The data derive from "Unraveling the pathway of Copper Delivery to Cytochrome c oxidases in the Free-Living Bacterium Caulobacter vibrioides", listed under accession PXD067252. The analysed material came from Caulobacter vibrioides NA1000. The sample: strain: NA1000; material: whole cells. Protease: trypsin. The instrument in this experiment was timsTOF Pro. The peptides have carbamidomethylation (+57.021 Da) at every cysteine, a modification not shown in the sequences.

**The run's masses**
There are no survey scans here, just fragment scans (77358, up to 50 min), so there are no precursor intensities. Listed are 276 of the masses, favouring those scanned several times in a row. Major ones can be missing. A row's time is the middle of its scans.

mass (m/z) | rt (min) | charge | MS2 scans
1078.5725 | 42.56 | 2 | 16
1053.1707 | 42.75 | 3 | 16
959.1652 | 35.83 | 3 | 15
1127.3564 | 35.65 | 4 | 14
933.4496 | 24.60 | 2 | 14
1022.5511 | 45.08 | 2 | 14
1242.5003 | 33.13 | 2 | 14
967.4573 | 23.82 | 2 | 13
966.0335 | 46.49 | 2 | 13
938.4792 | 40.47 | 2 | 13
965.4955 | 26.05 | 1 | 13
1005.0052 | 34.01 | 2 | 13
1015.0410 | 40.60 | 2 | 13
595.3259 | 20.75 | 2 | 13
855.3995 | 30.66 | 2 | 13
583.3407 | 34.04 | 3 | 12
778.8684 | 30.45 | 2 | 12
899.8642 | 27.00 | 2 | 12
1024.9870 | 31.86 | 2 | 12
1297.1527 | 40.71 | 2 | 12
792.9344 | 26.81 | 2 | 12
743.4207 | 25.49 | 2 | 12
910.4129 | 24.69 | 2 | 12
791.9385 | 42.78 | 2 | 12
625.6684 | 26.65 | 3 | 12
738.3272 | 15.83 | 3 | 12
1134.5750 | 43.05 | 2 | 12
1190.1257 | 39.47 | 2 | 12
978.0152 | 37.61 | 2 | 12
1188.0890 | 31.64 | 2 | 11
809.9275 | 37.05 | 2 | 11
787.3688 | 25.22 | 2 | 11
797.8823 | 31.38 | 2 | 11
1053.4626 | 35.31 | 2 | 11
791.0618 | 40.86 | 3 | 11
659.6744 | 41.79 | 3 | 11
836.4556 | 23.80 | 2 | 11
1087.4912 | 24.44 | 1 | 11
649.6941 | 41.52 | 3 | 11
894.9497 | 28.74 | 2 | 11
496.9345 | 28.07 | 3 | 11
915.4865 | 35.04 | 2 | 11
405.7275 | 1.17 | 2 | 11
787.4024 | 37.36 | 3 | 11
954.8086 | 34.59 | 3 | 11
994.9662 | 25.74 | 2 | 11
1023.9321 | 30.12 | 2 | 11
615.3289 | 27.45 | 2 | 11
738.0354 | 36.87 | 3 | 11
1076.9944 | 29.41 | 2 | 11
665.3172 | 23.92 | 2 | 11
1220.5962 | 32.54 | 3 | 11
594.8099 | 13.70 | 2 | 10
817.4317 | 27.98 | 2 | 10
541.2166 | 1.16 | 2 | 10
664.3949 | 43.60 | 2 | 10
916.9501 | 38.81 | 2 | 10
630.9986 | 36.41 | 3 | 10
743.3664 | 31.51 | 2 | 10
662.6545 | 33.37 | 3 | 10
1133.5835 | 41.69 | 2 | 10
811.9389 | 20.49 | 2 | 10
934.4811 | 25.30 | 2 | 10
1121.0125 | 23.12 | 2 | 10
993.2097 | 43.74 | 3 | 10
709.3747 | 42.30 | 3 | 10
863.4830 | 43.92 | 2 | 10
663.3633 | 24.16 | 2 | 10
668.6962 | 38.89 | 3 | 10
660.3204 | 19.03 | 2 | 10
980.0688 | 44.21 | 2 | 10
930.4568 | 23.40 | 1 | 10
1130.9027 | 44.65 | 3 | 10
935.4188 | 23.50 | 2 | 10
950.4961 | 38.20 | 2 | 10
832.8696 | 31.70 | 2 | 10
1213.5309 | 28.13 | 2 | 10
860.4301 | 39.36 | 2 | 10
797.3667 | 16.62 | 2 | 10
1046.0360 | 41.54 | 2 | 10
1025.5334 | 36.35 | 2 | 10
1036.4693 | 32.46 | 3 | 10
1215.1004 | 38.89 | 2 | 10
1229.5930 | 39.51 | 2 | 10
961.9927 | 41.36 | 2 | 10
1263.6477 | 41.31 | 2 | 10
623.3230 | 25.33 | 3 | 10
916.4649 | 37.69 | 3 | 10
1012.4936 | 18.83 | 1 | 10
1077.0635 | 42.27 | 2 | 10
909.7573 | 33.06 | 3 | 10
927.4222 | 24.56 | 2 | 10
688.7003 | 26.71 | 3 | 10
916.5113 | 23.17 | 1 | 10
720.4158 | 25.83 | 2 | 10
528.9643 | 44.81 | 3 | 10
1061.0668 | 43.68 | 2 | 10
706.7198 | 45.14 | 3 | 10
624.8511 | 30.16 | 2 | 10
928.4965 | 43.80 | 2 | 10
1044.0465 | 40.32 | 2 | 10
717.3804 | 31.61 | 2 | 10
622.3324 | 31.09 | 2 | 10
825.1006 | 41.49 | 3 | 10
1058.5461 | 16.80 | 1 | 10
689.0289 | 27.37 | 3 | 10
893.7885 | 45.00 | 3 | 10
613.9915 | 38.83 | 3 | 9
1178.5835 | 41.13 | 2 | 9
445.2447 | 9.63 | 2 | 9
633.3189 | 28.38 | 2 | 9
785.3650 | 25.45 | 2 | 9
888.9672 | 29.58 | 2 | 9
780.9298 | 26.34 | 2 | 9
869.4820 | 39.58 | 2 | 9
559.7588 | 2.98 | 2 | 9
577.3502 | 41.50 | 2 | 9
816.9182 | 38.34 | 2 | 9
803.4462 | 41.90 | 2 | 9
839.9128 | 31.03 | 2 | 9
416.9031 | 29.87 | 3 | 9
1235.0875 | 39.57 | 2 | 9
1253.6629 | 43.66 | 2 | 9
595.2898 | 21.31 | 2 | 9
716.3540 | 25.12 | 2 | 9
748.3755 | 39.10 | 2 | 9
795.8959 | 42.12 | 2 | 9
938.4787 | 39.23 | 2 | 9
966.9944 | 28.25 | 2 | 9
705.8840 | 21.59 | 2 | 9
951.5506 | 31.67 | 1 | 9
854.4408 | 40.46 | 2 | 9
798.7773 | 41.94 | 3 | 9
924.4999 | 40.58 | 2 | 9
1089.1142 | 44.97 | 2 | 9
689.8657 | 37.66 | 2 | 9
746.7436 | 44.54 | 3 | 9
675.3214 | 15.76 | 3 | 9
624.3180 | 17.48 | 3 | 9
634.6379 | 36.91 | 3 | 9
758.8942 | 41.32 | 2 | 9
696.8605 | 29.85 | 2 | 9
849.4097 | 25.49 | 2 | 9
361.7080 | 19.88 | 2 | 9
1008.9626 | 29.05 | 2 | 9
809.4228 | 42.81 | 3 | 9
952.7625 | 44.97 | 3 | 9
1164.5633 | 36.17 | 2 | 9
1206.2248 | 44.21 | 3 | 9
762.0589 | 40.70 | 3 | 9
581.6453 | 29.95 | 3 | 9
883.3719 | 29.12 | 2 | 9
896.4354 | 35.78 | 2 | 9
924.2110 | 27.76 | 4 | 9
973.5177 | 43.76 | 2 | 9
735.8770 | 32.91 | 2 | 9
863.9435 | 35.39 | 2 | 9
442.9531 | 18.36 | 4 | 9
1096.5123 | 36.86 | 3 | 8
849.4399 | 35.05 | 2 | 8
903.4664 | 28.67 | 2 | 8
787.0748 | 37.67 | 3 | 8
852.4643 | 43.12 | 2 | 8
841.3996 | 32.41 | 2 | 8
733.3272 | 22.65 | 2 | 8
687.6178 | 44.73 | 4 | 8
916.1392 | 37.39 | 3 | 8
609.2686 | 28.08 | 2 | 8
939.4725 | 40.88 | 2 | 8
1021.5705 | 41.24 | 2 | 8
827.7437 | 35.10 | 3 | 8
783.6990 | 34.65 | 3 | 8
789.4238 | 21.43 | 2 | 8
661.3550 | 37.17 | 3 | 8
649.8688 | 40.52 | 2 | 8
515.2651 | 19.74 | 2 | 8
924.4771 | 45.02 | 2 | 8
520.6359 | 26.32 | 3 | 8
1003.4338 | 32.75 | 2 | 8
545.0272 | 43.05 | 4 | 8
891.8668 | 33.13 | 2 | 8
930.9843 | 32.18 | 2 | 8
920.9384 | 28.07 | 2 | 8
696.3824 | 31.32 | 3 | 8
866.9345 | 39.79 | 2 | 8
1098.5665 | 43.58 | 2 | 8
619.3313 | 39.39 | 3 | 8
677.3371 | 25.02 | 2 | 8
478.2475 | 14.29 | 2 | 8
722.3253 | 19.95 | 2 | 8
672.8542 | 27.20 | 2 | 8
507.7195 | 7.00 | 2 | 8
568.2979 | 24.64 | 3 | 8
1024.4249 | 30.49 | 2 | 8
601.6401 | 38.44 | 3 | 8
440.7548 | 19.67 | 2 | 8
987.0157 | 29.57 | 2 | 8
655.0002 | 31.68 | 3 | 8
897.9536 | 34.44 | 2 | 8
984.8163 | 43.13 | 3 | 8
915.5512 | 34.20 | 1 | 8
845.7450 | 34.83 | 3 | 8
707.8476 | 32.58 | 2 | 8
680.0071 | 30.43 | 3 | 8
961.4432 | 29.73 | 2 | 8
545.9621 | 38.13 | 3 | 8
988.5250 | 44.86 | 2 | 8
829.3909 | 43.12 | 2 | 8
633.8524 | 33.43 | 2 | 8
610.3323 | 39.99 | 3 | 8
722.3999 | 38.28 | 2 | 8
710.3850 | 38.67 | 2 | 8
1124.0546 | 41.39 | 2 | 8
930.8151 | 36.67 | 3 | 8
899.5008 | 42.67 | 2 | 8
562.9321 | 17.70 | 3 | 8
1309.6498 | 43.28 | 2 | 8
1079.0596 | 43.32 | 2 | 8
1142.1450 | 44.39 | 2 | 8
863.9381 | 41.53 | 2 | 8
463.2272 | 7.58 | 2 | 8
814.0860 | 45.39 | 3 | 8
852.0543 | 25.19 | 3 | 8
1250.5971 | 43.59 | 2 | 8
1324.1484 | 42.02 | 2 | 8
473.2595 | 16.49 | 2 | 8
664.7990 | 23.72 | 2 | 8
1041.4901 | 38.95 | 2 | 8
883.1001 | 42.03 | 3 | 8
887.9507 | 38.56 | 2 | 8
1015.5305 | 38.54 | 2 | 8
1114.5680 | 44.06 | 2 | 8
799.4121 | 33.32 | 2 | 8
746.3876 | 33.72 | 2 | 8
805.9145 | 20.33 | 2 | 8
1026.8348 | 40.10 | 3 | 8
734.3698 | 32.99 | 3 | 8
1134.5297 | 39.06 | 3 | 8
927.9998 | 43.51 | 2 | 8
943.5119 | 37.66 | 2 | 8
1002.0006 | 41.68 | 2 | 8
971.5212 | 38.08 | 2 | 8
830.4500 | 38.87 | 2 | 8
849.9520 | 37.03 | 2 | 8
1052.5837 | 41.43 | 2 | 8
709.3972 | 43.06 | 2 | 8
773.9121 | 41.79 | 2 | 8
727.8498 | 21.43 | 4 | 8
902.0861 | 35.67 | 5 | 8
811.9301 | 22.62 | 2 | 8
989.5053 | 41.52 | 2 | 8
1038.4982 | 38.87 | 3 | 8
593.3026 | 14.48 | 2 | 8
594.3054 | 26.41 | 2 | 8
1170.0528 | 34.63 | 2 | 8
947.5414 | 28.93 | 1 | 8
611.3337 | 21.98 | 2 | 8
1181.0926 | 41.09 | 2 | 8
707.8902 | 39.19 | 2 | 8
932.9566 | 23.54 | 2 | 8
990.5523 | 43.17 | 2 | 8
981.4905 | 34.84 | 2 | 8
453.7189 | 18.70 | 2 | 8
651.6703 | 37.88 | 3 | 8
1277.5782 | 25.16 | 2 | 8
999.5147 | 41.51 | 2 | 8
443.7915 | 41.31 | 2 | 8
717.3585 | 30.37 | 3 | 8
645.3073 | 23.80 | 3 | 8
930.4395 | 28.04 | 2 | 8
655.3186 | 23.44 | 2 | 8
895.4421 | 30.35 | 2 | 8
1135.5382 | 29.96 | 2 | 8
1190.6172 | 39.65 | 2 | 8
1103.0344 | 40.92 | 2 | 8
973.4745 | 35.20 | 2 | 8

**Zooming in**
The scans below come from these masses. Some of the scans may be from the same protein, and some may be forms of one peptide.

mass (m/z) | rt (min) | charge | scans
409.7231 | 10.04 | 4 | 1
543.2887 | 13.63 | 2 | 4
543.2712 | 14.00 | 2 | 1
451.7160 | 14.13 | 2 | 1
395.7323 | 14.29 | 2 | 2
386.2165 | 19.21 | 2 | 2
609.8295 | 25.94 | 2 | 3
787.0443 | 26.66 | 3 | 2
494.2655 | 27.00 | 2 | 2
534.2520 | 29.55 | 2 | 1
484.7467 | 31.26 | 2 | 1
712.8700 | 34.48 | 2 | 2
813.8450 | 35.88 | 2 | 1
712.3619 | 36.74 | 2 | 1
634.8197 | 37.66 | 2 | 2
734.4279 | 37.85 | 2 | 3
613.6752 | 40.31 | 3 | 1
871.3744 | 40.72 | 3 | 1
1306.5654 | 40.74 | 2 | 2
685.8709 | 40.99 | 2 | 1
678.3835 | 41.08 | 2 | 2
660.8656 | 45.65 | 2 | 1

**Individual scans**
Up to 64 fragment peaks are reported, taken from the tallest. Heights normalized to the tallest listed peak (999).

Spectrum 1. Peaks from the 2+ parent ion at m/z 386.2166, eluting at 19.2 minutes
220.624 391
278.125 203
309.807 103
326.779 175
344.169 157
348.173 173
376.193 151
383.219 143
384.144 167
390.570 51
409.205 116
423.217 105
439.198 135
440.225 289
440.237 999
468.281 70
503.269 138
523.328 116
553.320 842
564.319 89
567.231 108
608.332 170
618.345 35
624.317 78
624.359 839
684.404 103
Putative peptide: FAIGAHR [firm]
Peak assignments: 440.237 is y4, 553.320 is y5, 624.359 is y6, 220.624 is y4^2, 383.219 is y3, 423.217 is y4-NH3

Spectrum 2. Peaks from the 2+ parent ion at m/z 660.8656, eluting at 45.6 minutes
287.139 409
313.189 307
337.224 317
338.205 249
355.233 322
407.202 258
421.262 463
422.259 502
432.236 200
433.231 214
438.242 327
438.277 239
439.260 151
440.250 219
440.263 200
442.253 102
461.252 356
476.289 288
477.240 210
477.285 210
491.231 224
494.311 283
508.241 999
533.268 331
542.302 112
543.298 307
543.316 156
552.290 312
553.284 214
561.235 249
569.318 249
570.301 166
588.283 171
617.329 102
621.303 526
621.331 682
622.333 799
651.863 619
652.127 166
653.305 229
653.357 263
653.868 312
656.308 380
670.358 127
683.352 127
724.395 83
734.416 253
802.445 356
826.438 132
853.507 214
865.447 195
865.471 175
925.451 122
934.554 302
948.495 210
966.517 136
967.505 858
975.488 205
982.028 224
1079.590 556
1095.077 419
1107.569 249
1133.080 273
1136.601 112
Putative peptide: QIITMLLTEMK [firm]
Peak assignments: 508.241 is y4, 621.331 is y5, 651.863 is precursor-H2O^2, 1079.590 is y9, 355.233 is b3, 337.224 is b3-H2O, 407.202 is y3, 734.416 is y6, 338.205 is b3-NH3, 569.318 is b5-H2O, 438.277 is b4-H2O, 433.231 is y7^2, 948.495 is y8-H2O, 865.447 is y7, 570.301 is b5-NH3, 439.260 is b4-NH3, 966.517 is y8

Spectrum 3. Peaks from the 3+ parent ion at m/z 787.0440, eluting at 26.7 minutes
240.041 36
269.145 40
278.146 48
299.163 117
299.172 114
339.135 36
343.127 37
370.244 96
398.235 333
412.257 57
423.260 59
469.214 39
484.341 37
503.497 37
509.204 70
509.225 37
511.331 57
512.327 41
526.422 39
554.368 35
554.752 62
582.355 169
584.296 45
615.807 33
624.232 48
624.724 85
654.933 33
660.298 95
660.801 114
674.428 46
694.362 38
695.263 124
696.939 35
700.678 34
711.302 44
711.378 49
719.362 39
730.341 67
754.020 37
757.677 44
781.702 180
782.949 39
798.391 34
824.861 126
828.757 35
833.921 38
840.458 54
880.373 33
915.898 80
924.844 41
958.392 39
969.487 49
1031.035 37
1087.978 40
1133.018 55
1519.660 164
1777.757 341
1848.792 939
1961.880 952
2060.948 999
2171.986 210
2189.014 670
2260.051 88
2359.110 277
Putative peptide: VAQVIAEEEAPDKGNIADCSDK [firm]
Peak assignments: 2060.948 is y19, 1961.880 is y18, 1848.792 is y17, 2189.014 is y20, 1777.757 is y16, 398.235 is b4, 2359.110 is precursor, 2171.986 is y20-NH3, 582.355 is b6, 1519.660 is y14, 824.861 is y15^2, 695.263 is y6, 299.172 is b3, 660.801 is y12^2+i, 370.244 is a4, 660.298 is y12^2, 2260.051 is y21, 915.898 is y17-H2O^2, 509.204 is y4, 730.341 is y20^3, 412.257 is internal-AQVI, 511.331 is b5, 840.458 is b8, 969.487 is b9, 624.232 is y5, 719.362 is b14^2, 754.020 is y21^3, 339.135 is y6-H2O^2, 554.368 is a6, 880.373 is y16-H2O^2

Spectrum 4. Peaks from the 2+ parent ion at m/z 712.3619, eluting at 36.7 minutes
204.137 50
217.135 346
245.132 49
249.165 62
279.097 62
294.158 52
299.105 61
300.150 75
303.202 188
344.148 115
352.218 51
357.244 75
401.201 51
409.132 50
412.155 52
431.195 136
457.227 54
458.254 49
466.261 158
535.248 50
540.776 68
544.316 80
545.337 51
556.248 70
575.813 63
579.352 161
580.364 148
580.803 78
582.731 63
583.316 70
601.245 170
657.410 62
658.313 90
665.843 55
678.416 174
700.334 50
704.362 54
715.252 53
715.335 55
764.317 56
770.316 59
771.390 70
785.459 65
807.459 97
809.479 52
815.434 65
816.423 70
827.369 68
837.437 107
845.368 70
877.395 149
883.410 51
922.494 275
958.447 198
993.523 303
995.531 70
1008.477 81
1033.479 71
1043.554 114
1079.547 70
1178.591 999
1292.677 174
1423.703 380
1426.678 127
Putative peptide: MIGEADEVLYVGK [firm]
Peak assignments: 1423.703 is precursor, 217.135 is a2, 993.523 is y9, 922.494 is y8, 958.447 is b9, 303.202 is y3, 678.416 is y6, 1292.677 is y12, 579.352 is y5, 466.261 is y4, 431.195 is b4, 807.459 is y7, 845.368 is b8, 827.369 is b8-H2O, 457.227 is internal-DEVL, 204.137 is y2, 245.132 is b2

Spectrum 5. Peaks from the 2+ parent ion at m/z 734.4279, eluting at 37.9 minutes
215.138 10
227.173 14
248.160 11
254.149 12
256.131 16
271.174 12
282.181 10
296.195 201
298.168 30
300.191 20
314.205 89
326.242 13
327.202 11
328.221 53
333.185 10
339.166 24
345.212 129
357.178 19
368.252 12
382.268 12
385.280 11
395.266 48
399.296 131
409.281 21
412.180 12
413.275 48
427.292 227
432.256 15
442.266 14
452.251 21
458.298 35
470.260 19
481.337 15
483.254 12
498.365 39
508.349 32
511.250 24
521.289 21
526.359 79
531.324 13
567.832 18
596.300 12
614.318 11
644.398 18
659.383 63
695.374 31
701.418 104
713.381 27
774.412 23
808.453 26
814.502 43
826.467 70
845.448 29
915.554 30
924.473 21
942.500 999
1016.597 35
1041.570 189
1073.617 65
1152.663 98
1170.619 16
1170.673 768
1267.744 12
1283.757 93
Putative peptide: VTLIVPADQVVSAR [firm]
Peak assignments: 942.500 is y9, 427.292 is b4, 296.195 is b3-H2O, 1041.570 is y10, 399.296 is a4, 314.205 is b3, 526.359 is b5, 659.383 is y6, 328.221 is internal-TLI, 498.365 is a5, 508.349 is b5-H2O, 845.448 is y8, 511.250 is internal-PADQV, 774.412 is y7, 521.289 is y10^2, 409.281 is b4-H2O, 432.256 is y4, 326.242 is internal-LIV, 531.324 is y5, 1267.744 is y12, 412.180 is internal-PADQ, 327.202 is internal-QVV, 333.185 is y3, 215.138 is internal-TL
Looks chimeric with: ANIPGTTLGSVLPTK [z=2] - 248.160 is y2, 345.212 is y3, 458.298 is y4, 644.398 is y6, 701.418 is y7, 814.502 is y8, 915.554 is y9, 1016.597 is y10, 1073.617 is y11, 1170.673 is y12, 1283.757 is y13

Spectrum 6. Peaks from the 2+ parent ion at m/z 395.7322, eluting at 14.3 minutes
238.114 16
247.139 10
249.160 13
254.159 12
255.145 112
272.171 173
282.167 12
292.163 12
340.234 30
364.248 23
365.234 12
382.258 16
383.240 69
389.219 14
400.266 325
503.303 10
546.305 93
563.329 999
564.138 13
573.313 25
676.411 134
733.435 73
Putative peptide: GGLYKPR [firm]
Peak assignments: 563.329 is y4, 400.266 is y3, 272.171 is y2, 676.411 is y5, 255.145 is y2-NH3, 546.305 is y4-NH3, 733.435 is y6, 383.240 is y3-NH3, 382.258 is y3-H2O, 389.219 is internal-YKP, 282.167 is y4^2, 292.163 is internal-YK, 254.159 is y2-H2O

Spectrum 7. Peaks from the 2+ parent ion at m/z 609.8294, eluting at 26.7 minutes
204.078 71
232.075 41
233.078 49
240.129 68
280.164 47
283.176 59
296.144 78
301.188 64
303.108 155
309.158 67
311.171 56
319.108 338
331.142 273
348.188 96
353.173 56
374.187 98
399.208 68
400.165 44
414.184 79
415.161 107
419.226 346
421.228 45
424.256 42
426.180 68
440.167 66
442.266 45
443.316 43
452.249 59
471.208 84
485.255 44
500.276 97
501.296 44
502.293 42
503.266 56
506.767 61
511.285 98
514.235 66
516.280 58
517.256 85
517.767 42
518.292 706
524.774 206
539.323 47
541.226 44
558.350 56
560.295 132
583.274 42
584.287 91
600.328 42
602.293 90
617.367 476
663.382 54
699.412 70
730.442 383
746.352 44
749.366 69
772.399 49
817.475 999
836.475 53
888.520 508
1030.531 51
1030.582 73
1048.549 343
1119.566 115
Putative peptide: VACASLVVASGGK [firm]
Peak assignments: 817.475 is y9, 518.292 is y6, 888.520 is y10, 617.367 is y7, 730.442 is y8, 419.226 is y5, 1048.549 is y11, 319.108 is internal-CAS, 331.142 is b3, 524.774 is y11^2, 560.295 is y12^2, 1119.566 is y12, 500.276 is y6-H2O, 348.188 is y4, 584.287 is b6-H2O, 602.293 is b6, 471.208 is b5-H2O, 204.078 is internal-AC-CO, 1030.531 is y11-H2O, 600.328 is y7-NH3, 232.075 is internal-AC

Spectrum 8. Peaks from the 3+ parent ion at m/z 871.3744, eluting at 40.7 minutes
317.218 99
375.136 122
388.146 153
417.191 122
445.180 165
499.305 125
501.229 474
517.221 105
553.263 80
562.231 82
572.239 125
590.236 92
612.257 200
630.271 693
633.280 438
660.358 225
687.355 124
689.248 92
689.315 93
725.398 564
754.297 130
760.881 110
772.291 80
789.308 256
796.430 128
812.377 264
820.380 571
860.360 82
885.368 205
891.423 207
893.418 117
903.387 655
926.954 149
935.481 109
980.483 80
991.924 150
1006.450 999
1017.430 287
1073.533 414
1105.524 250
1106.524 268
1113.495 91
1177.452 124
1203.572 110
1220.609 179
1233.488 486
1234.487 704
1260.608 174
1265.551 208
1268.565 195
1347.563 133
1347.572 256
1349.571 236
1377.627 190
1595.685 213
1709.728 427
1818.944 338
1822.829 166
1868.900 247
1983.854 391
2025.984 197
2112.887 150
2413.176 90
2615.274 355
Putative peptide: DGSQLECINCGLCVDACDDILGK [firm]
Peak assignments: 1006.450 is y9, 1234.487 is b11, 630.271 is b6, 903.387 is b8, 820.380 is y7, 501.229 is b5, 633.280 is y11^2, 1709.728 is y15, 1017.430 is b9, 1106.524 is y10+i, 1105.524 is y10, 660.358 is y6, 1595.685 is y14, 1265.551 is y11, 891.423 is y8, 885.368 is b8-H2O, 612.257 is b6-H2O, 1822.829 is y16, 388.146 is b4, 991.924 is y17^2, 1347.563 is b12, 1177.452 is b10, 317.218 is y3, 772.291 is b7-H2O, 553.263 is y10^2

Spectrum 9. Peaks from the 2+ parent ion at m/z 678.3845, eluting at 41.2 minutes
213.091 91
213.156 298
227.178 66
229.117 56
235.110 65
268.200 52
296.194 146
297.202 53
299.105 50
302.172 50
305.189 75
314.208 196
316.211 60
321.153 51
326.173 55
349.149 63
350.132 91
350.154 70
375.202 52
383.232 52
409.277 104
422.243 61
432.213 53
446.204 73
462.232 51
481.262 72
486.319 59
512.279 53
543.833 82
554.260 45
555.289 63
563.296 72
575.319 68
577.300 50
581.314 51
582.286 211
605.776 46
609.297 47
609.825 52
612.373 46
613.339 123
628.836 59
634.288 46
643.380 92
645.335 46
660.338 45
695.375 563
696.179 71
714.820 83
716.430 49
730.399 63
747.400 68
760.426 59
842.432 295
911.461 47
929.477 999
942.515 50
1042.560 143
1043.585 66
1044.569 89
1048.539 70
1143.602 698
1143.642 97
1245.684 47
Putative peptide: IVTLSFINAYSK [firm]
Peak assignments: 929.477 is y8, 1143.602 is y10, 695.375 is y6, 213.156 is b2, 842.432 is y7, 582.286 is y5, 314.208 is b3, 296.194 is b3-H2O, 1042.560 is y9, 613.339 is y11-NH3^2, 409.277 is b4-H2O, 643.380 is b6-H2O, 563.296 is y10-H2O^2, 349.149 is internal-NAY, 375.202 is internal-FIN, 462.232 is internal-SFIN, 302.172 is internal-TLS, 942.515 is b9-NH3, 911.461 is y8-H2O

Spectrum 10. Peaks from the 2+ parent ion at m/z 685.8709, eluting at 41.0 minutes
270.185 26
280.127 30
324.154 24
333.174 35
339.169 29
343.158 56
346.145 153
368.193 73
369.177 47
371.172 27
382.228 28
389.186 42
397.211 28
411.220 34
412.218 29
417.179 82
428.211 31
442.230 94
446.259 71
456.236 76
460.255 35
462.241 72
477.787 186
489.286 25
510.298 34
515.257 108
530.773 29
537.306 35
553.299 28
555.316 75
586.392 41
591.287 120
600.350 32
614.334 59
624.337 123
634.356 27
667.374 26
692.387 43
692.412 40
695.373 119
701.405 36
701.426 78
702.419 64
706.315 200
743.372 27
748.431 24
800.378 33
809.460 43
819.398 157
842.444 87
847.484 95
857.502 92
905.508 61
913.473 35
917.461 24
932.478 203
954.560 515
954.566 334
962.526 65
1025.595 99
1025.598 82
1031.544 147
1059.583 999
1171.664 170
Putative peptide: VDMAPGVDALAALK [good]
Peak assignments: 954.560 is y10, 477.787 is y10^2, 346.145 is b3, 857.502 is y9, 417.179 is b4, 1025.598 is y11, 701.426 is y7, 369.177 is internal-PGVD, 389.186 is a4, 586.392 is y6, 553.299 is internal-PGVDAL

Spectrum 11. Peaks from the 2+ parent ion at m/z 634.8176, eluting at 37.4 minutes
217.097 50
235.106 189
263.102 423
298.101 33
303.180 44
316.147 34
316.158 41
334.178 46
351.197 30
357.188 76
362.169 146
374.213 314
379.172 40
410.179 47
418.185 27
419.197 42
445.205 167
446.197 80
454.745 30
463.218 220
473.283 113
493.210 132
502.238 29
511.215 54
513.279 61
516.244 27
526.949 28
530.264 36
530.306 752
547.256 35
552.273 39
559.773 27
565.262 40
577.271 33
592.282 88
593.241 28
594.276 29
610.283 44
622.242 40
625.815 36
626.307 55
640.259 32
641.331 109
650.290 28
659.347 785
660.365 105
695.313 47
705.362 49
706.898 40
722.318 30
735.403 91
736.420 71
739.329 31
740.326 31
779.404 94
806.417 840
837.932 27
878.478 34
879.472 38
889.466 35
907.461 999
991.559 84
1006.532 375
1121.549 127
Putative peptide: FDVTFEGVAGAR [firm]
Peak assignments: 907.461 is y9, 806.417 is y8, 659.347 is y7, 530.306 is y6, 263.102 is b2, 1006.532 is y10, 374.213 is y4, 463.218 is b4, 235.106 is a2, 445.205 is b4-H2O, 362.169 is b3, 1121.549 is y11, 473.283 is y5, 641.331 is y7-H2O, 592.282 is b5-H2O, 357.188 is y4-NH3, 513.279 is y6-NH3, 626.307 is precursor-NH3^2, 334.178 is a3, 303.180 is y3, 610.283 is b5, 552.273 is y11-H2O^2, 625.815 is precursor-H2O^2, 889.466 is y9-H2O, 739.329 is b6

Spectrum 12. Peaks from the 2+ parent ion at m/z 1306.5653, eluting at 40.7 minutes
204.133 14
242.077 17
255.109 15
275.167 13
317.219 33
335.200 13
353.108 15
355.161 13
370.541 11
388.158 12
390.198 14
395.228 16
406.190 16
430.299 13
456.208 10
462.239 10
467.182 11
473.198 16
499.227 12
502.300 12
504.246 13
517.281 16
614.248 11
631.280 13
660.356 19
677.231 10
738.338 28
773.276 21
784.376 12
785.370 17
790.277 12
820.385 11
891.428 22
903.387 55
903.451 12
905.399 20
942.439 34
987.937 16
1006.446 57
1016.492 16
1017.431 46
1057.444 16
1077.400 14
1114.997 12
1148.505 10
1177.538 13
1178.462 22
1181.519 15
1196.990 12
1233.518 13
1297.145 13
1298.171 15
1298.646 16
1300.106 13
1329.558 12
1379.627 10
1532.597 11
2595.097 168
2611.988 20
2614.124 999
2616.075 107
The same neutral mass as scan 8, at another charge and at about the same time. The peaks in common include that scan's b8, b9, y3, y6, y7, y8 and y9.
Putative peptide: DGSQLECINCGLCVDACDDILGK [good]
Peak assignments: 1006.446 is y9, 903.387 is b8, 1017.431 is b9, 317.219 is y3, 891.428 is y8, 773.276 is b7-NH3, 660.356 is y6, 242.077 is b3-H2O, 204.133 is y2, 430.299 is y4, 1329.558 is b12-H2O, 820.385 is y7

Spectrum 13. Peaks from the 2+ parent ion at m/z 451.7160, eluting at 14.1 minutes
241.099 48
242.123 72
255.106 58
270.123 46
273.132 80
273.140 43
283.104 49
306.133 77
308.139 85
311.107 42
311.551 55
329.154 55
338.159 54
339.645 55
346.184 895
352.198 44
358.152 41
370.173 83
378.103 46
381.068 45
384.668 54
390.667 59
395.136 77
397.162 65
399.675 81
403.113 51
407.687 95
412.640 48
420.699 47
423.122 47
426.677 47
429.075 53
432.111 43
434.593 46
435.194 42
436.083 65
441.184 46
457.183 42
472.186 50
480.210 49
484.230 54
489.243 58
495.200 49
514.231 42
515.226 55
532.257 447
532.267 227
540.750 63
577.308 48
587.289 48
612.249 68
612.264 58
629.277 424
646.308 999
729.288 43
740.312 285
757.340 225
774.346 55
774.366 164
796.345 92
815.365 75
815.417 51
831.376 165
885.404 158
Putative peptide: AGQNWGNR [firm]
Peak assignments: 646.308 is y5, 346.184 is y3, 629.277 is y5-NH3, 532.267 is y4, 757.340 is y6-NH3, 774.366 is y6, 407.687 is y7-NH3^2, 329.154 is y3-NH3, 358.152 is internal-NWG

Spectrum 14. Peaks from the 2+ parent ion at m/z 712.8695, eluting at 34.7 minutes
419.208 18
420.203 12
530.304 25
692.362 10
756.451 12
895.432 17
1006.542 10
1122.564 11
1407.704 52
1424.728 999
Relative to scan 11, the neutral mass is about 156.10 Da heavier. Shared peaks include that scan's y6 and y10. Moved by the same mass: that scan's b2 to 419.208 (b3 here), b6 to 895.432 (b7 here).
Putative peptide: RFDVTFEGVAGAR [good]
Peak assignments: 1424.728 is precursor, 530.304 is y6, 419.208 is b3, 895.432 is b7, 1122.564 is b10, 1006.542 is y10

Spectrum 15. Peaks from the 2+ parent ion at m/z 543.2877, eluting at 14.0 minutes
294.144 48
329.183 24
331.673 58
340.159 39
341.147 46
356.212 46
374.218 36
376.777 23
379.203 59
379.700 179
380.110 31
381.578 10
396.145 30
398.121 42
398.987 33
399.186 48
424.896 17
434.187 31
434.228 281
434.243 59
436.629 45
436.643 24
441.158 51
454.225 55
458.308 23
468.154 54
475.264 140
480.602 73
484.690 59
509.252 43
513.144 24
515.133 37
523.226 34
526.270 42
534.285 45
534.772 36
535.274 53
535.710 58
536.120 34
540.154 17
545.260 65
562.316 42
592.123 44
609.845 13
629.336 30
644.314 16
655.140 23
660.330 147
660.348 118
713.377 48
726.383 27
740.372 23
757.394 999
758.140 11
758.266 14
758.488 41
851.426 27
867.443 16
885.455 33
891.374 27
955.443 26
Putative peptide: LSQPGQTAQR [firm]
Peak assignments: 757.394 is y7, 434.228 is y8-H2O^2, 475.264 is y4, 660.348 is y6, 379.203 is y7^2, 534.285 is precursor-H2O^2, 374.218 is y3, 534.772 is precursor-NH3^2, 885.455 is y8, 329.183 is b3, 740.372 is y7-NH3, 867.443 is y8-H2O

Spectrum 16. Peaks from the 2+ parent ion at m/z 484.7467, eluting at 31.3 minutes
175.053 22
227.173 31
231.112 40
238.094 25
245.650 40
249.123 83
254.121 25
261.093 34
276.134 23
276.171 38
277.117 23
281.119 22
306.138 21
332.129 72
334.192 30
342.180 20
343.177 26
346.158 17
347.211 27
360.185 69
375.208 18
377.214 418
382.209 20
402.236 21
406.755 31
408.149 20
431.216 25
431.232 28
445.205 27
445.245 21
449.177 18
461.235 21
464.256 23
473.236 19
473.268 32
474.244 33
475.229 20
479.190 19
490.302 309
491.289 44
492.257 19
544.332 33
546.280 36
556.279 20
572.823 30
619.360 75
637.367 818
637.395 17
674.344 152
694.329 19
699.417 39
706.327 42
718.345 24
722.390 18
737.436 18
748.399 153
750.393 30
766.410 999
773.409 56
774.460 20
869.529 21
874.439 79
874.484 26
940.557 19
Putative peptide: AMEFITTR [firm]
Peak assignments: 766.410 is y6, 637.367 is y5, 377.214 is y3, 490.302 is y4, 748.399 is y6-H2O, 249.123 is internal-EF-CO, 619.360 is y5-H2O, 332.129 is b3, 360.185 is y3-NH3, 245.650 is y4^2, 276.171 is y2, 261.093 is internal-ME, 473.268 is y4-NH3, 277.117 is internal-EF, 479.190 is b4

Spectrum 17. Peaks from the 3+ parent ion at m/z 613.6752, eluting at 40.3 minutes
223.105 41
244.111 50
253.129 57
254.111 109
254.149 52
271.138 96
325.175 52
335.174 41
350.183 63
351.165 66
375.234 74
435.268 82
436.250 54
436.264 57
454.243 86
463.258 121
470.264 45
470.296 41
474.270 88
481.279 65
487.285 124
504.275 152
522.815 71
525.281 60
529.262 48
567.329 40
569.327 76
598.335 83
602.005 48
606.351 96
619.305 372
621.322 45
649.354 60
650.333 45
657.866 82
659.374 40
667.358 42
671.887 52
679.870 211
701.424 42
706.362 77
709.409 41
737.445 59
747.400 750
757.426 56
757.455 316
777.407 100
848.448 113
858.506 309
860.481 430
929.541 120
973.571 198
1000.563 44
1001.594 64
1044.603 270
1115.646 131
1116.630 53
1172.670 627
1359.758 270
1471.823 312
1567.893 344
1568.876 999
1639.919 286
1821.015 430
Putative peptide: QAAPLWGAALIKDEVTR [firm]
Peak assignments: 1568.876 is y14, 747.400 is y6, 1172.670 is y11, 860.481 is y7, 619.305 is y5, 1471.823 is y13, 1639.919 is y15, 1044.603 is y9, 679.870 is y12^2, 973.571 is y8, 504.275 is y4, 1115.646 is y10, 487.285 is y8^2, 463.258 is b5-H2O, 848.448 is b9-H2O, 254.111 is b3-NH3, 777.407 is b8-H2O, 271.138 is b3, 454.243 is internal-PLWG, 706.362 is b7-H2O, 375.234 is y3, 522.815 is y9^2, 351.165 is b4-NH3, 481.279 is b5, 350.183 is b4-H2O, 525.281 is internal-PLWGA, 649.354 is b6-H2O, 253.129 is b3-H2O, 650.333 is b6-NH3, 667.358 is b6, 470.296 is internal-LIKD, 659.374 is b13-H2O^2

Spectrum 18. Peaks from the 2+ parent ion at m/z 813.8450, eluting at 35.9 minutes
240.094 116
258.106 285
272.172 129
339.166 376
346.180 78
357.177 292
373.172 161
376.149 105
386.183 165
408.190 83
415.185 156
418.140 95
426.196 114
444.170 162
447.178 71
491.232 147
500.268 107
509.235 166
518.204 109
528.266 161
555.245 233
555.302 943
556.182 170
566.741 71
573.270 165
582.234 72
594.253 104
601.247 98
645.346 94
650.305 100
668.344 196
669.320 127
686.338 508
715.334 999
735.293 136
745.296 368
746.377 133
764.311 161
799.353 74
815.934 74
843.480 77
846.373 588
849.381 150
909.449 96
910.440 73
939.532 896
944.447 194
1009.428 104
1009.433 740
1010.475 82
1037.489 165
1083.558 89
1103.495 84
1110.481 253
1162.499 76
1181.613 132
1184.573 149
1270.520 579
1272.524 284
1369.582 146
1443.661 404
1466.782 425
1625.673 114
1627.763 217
Putative peptide: EQVCTYMCPWPR [firm]
Peak assignments: 715.334 is y5, 555.302 is y4, 1009.433 is y7, 846.373 is y6, 1270.520 is y9, 339.166 is b3-H2O, 357.177 is b3, 258.106 is b2, 1110.481 is y8, 444.170 is internal-CPW, 1369.582 is y10, 272.172 is y2, 240.094 is b2-H2O

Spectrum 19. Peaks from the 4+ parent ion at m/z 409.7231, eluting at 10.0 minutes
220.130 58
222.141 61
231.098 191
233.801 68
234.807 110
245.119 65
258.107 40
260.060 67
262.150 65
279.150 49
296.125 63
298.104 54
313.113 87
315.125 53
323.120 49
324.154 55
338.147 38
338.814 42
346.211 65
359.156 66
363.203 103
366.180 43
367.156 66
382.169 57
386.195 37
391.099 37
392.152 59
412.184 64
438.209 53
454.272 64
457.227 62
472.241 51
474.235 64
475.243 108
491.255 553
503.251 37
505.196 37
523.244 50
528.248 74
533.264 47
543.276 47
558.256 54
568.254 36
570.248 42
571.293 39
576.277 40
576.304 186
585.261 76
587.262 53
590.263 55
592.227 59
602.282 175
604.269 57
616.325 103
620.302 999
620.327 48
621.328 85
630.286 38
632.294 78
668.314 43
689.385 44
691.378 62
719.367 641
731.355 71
Putative peptide: no reliable match

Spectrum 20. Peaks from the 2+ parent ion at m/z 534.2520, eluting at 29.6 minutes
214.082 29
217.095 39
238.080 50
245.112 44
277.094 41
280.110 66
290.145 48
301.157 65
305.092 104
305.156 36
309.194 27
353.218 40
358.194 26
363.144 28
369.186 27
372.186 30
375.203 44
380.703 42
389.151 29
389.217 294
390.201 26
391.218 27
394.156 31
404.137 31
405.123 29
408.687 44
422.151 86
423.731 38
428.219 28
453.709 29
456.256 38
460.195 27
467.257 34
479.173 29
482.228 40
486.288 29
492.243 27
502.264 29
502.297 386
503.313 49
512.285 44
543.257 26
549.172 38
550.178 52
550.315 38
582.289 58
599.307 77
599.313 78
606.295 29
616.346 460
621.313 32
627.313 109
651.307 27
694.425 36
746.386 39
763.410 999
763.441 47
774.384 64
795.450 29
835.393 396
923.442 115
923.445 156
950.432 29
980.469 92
Putative peptide: SGCFNLVDR [firm]
Peak assignments: 763.410 is y6, 616.346 is y5, 502.297 is y4, 389.217 is y3, 923.442 is y7, 305.092 is b3, 980.469 is y8, 422.151 is internal-CFN, 599.313 is y5-NH3, 290.145 is y2, 375.203 is internal-FNL, 277.094 is a3, 482.228 is y8-NH3^2, 746.386 is y6-NH3, 549.172 is b5-NH3, 372.186 is y3-NH3, 479.173 is internal-GCFN, 453.709 is y7-NH3^2

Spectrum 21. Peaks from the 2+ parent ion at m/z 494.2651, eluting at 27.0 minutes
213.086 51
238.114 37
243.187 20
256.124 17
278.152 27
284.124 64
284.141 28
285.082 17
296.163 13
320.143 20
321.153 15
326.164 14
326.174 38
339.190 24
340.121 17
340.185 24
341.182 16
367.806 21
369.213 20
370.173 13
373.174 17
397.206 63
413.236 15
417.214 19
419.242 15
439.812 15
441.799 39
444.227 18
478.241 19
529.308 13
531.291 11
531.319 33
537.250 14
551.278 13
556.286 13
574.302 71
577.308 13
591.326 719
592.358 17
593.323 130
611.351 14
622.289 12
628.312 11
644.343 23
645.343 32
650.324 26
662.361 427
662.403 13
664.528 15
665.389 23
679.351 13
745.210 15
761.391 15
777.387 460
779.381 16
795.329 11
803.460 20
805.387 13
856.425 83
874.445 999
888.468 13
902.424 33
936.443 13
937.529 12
Putative peptide: LPDAPGVYR [firm]
Peak assignments: 874.445 is y8, 591.326 is y5, 777.387 is y7, 662.361 is y6, 856.425 is y8-H2O, 574.302 is y5-NH3, 284.124 is internal-PDA, 397.206 is b4, 213.086 is internal-PD, 326.174 is b3, 645.343 is y6-NH3, 369.213 is a4, 417.214 is internal-PGVY, 419.242 is y3-H2O, 321.153 is y2-NH3, 296.163 is y5^2, 551.278 is b6

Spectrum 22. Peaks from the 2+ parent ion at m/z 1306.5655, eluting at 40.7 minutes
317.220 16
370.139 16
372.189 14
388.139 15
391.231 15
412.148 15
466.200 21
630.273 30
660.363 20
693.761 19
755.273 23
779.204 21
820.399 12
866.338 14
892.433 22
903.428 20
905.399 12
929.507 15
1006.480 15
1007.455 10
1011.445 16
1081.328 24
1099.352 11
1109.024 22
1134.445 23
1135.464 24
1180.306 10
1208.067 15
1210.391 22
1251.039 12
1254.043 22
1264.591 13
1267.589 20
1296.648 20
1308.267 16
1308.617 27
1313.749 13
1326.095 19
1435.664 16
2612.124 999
Same precursor as scan 12 and at about the same time. Recurring here: scan 12's y3, y6 and y7.
Putative peptide: DGSQLECINCGLCVDACDDILGK [good]
Peak assignments: 2612.124 is precursor, 630.273 is b6, 660.363 is y6, 317.220 is y3, 370.139 is b4-H2O, 1435.664 is y13, 388.139 is b4, 820.399 is y7

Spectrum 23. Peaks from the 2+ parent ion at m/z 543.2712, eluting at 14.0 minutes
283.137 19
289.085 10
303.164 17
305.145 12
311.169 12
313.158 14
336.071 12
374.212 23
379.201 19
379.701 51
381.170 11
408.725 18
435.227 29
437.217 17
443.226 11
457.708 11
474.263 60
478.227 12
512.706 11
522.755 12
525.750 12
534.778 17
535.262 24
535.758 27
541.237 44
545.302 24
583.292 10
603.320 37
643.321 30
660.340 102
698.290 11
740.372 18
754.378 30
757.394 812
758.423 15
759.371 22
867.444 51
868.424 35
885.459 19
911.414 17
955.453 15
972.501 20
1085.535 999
Putative peptide: GPDRDAGLER [good]
Peak assignments: 1085.535 is precursor, 660.340 is y6, 474.263 is y4, 541.237 is b5, 545.302 is y5, 408.725 is y7^2, 911.414 is b9

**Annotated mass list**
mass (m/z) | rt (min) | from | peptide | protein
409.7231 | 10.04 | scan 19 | unknown | -
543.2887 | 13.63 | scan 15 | LSQPGQTAQR | fixG
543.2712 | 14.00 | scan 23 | GPDRDAGLER | uvrC
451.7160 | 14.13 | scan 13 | AGQNWGNR | uvrC
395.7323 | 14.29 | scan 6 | GGLYKPR | fixG
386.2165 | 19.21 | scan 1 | FAIGAHR | uvrC
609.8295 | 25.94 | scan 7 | VACASLVVASGGK | NAD(FAD)-utilizing dehydrogenase (A0A0H3C7P9)
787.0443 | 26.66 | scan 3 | VAQVIAEEEAPDKGNIADCSDK | NAD(FAD)-utilizing dehydrogenase (A0A0H3C7P9)
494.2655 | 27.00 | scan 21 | LPDAPGVYR | uvrC
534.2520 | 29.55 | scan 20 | SGCFNLVDR | Curli production assembly/transport component csgg (A0A0H3CBG3)
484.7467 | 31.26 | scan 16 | AMEFITTR | uvrC
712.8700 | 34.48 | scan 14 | RFDVTFEGVAGAR | fixG
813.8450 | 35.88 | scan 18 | EQVCTYMCPWPR | fixG
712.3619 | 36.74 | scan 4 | MIGEADEVLYVGK | uvrC
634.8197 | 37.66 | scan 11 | FDVTFEGVAGAR | fixG
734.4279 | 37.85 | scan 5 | VTLIVPADQVVSAR | fixG
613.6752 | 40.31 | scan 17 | QAAPLWGAALIKDEVTR | uvrC
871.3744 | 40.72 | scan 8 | DGSQLECINCGLCVDACDDILGK | fixG
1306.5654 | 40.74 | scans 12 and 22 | DGSQLECINCGLCVDACDDILGK | fixG
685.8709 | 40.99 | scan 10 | VDMAPGVDALAALK | NAD(FAD)-utilizing dehydrogenase (A0A0H3C7P9)
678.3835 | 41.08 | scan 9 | IVTLSFINAYSK | Curli production assembly/transport component csgg (A0A0H3CBG3)
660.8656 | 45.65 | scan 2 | QIITMLLTEMK | NAD(FAD)-utilizing dehydrogenase (A0A0H3C7P9)

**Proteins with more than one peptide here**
- Scans 1, 4, 13, 16, 17, 21 and 23: 7 peptides of UvrABC system protein C (uvrC, Q9A4F3). These scans cover residues 16-54, 84-91, 293-300, 529-538 and 569-575 of its 640 residues.
- Scans 2, 3, 7 and 10: 4 peptides of NAD(FAD)-utilizing dehydrogenase (CCNA_01545, A0A0H3C7P9). These scans cover residues 109-119, 150-162, 254-267 and 290-311 of its 393 residues.
- Scans 5, 6, 8, 11, 12, 14, 15, 18 and 22: 7 peptides of Polyferredoxin protein fixG (fixG, A0A0H3C861). These scans cover residues 31-37, 234-245, 301-323 and 418-454 of its 496 residues.
- Scans 9 and 20: 2 peptides of Curli production assembly/transport component csgg (CCNA_02207, A0A0H3CBG3). These scans cover residues 82-90 and 222-233 of its 316 residues.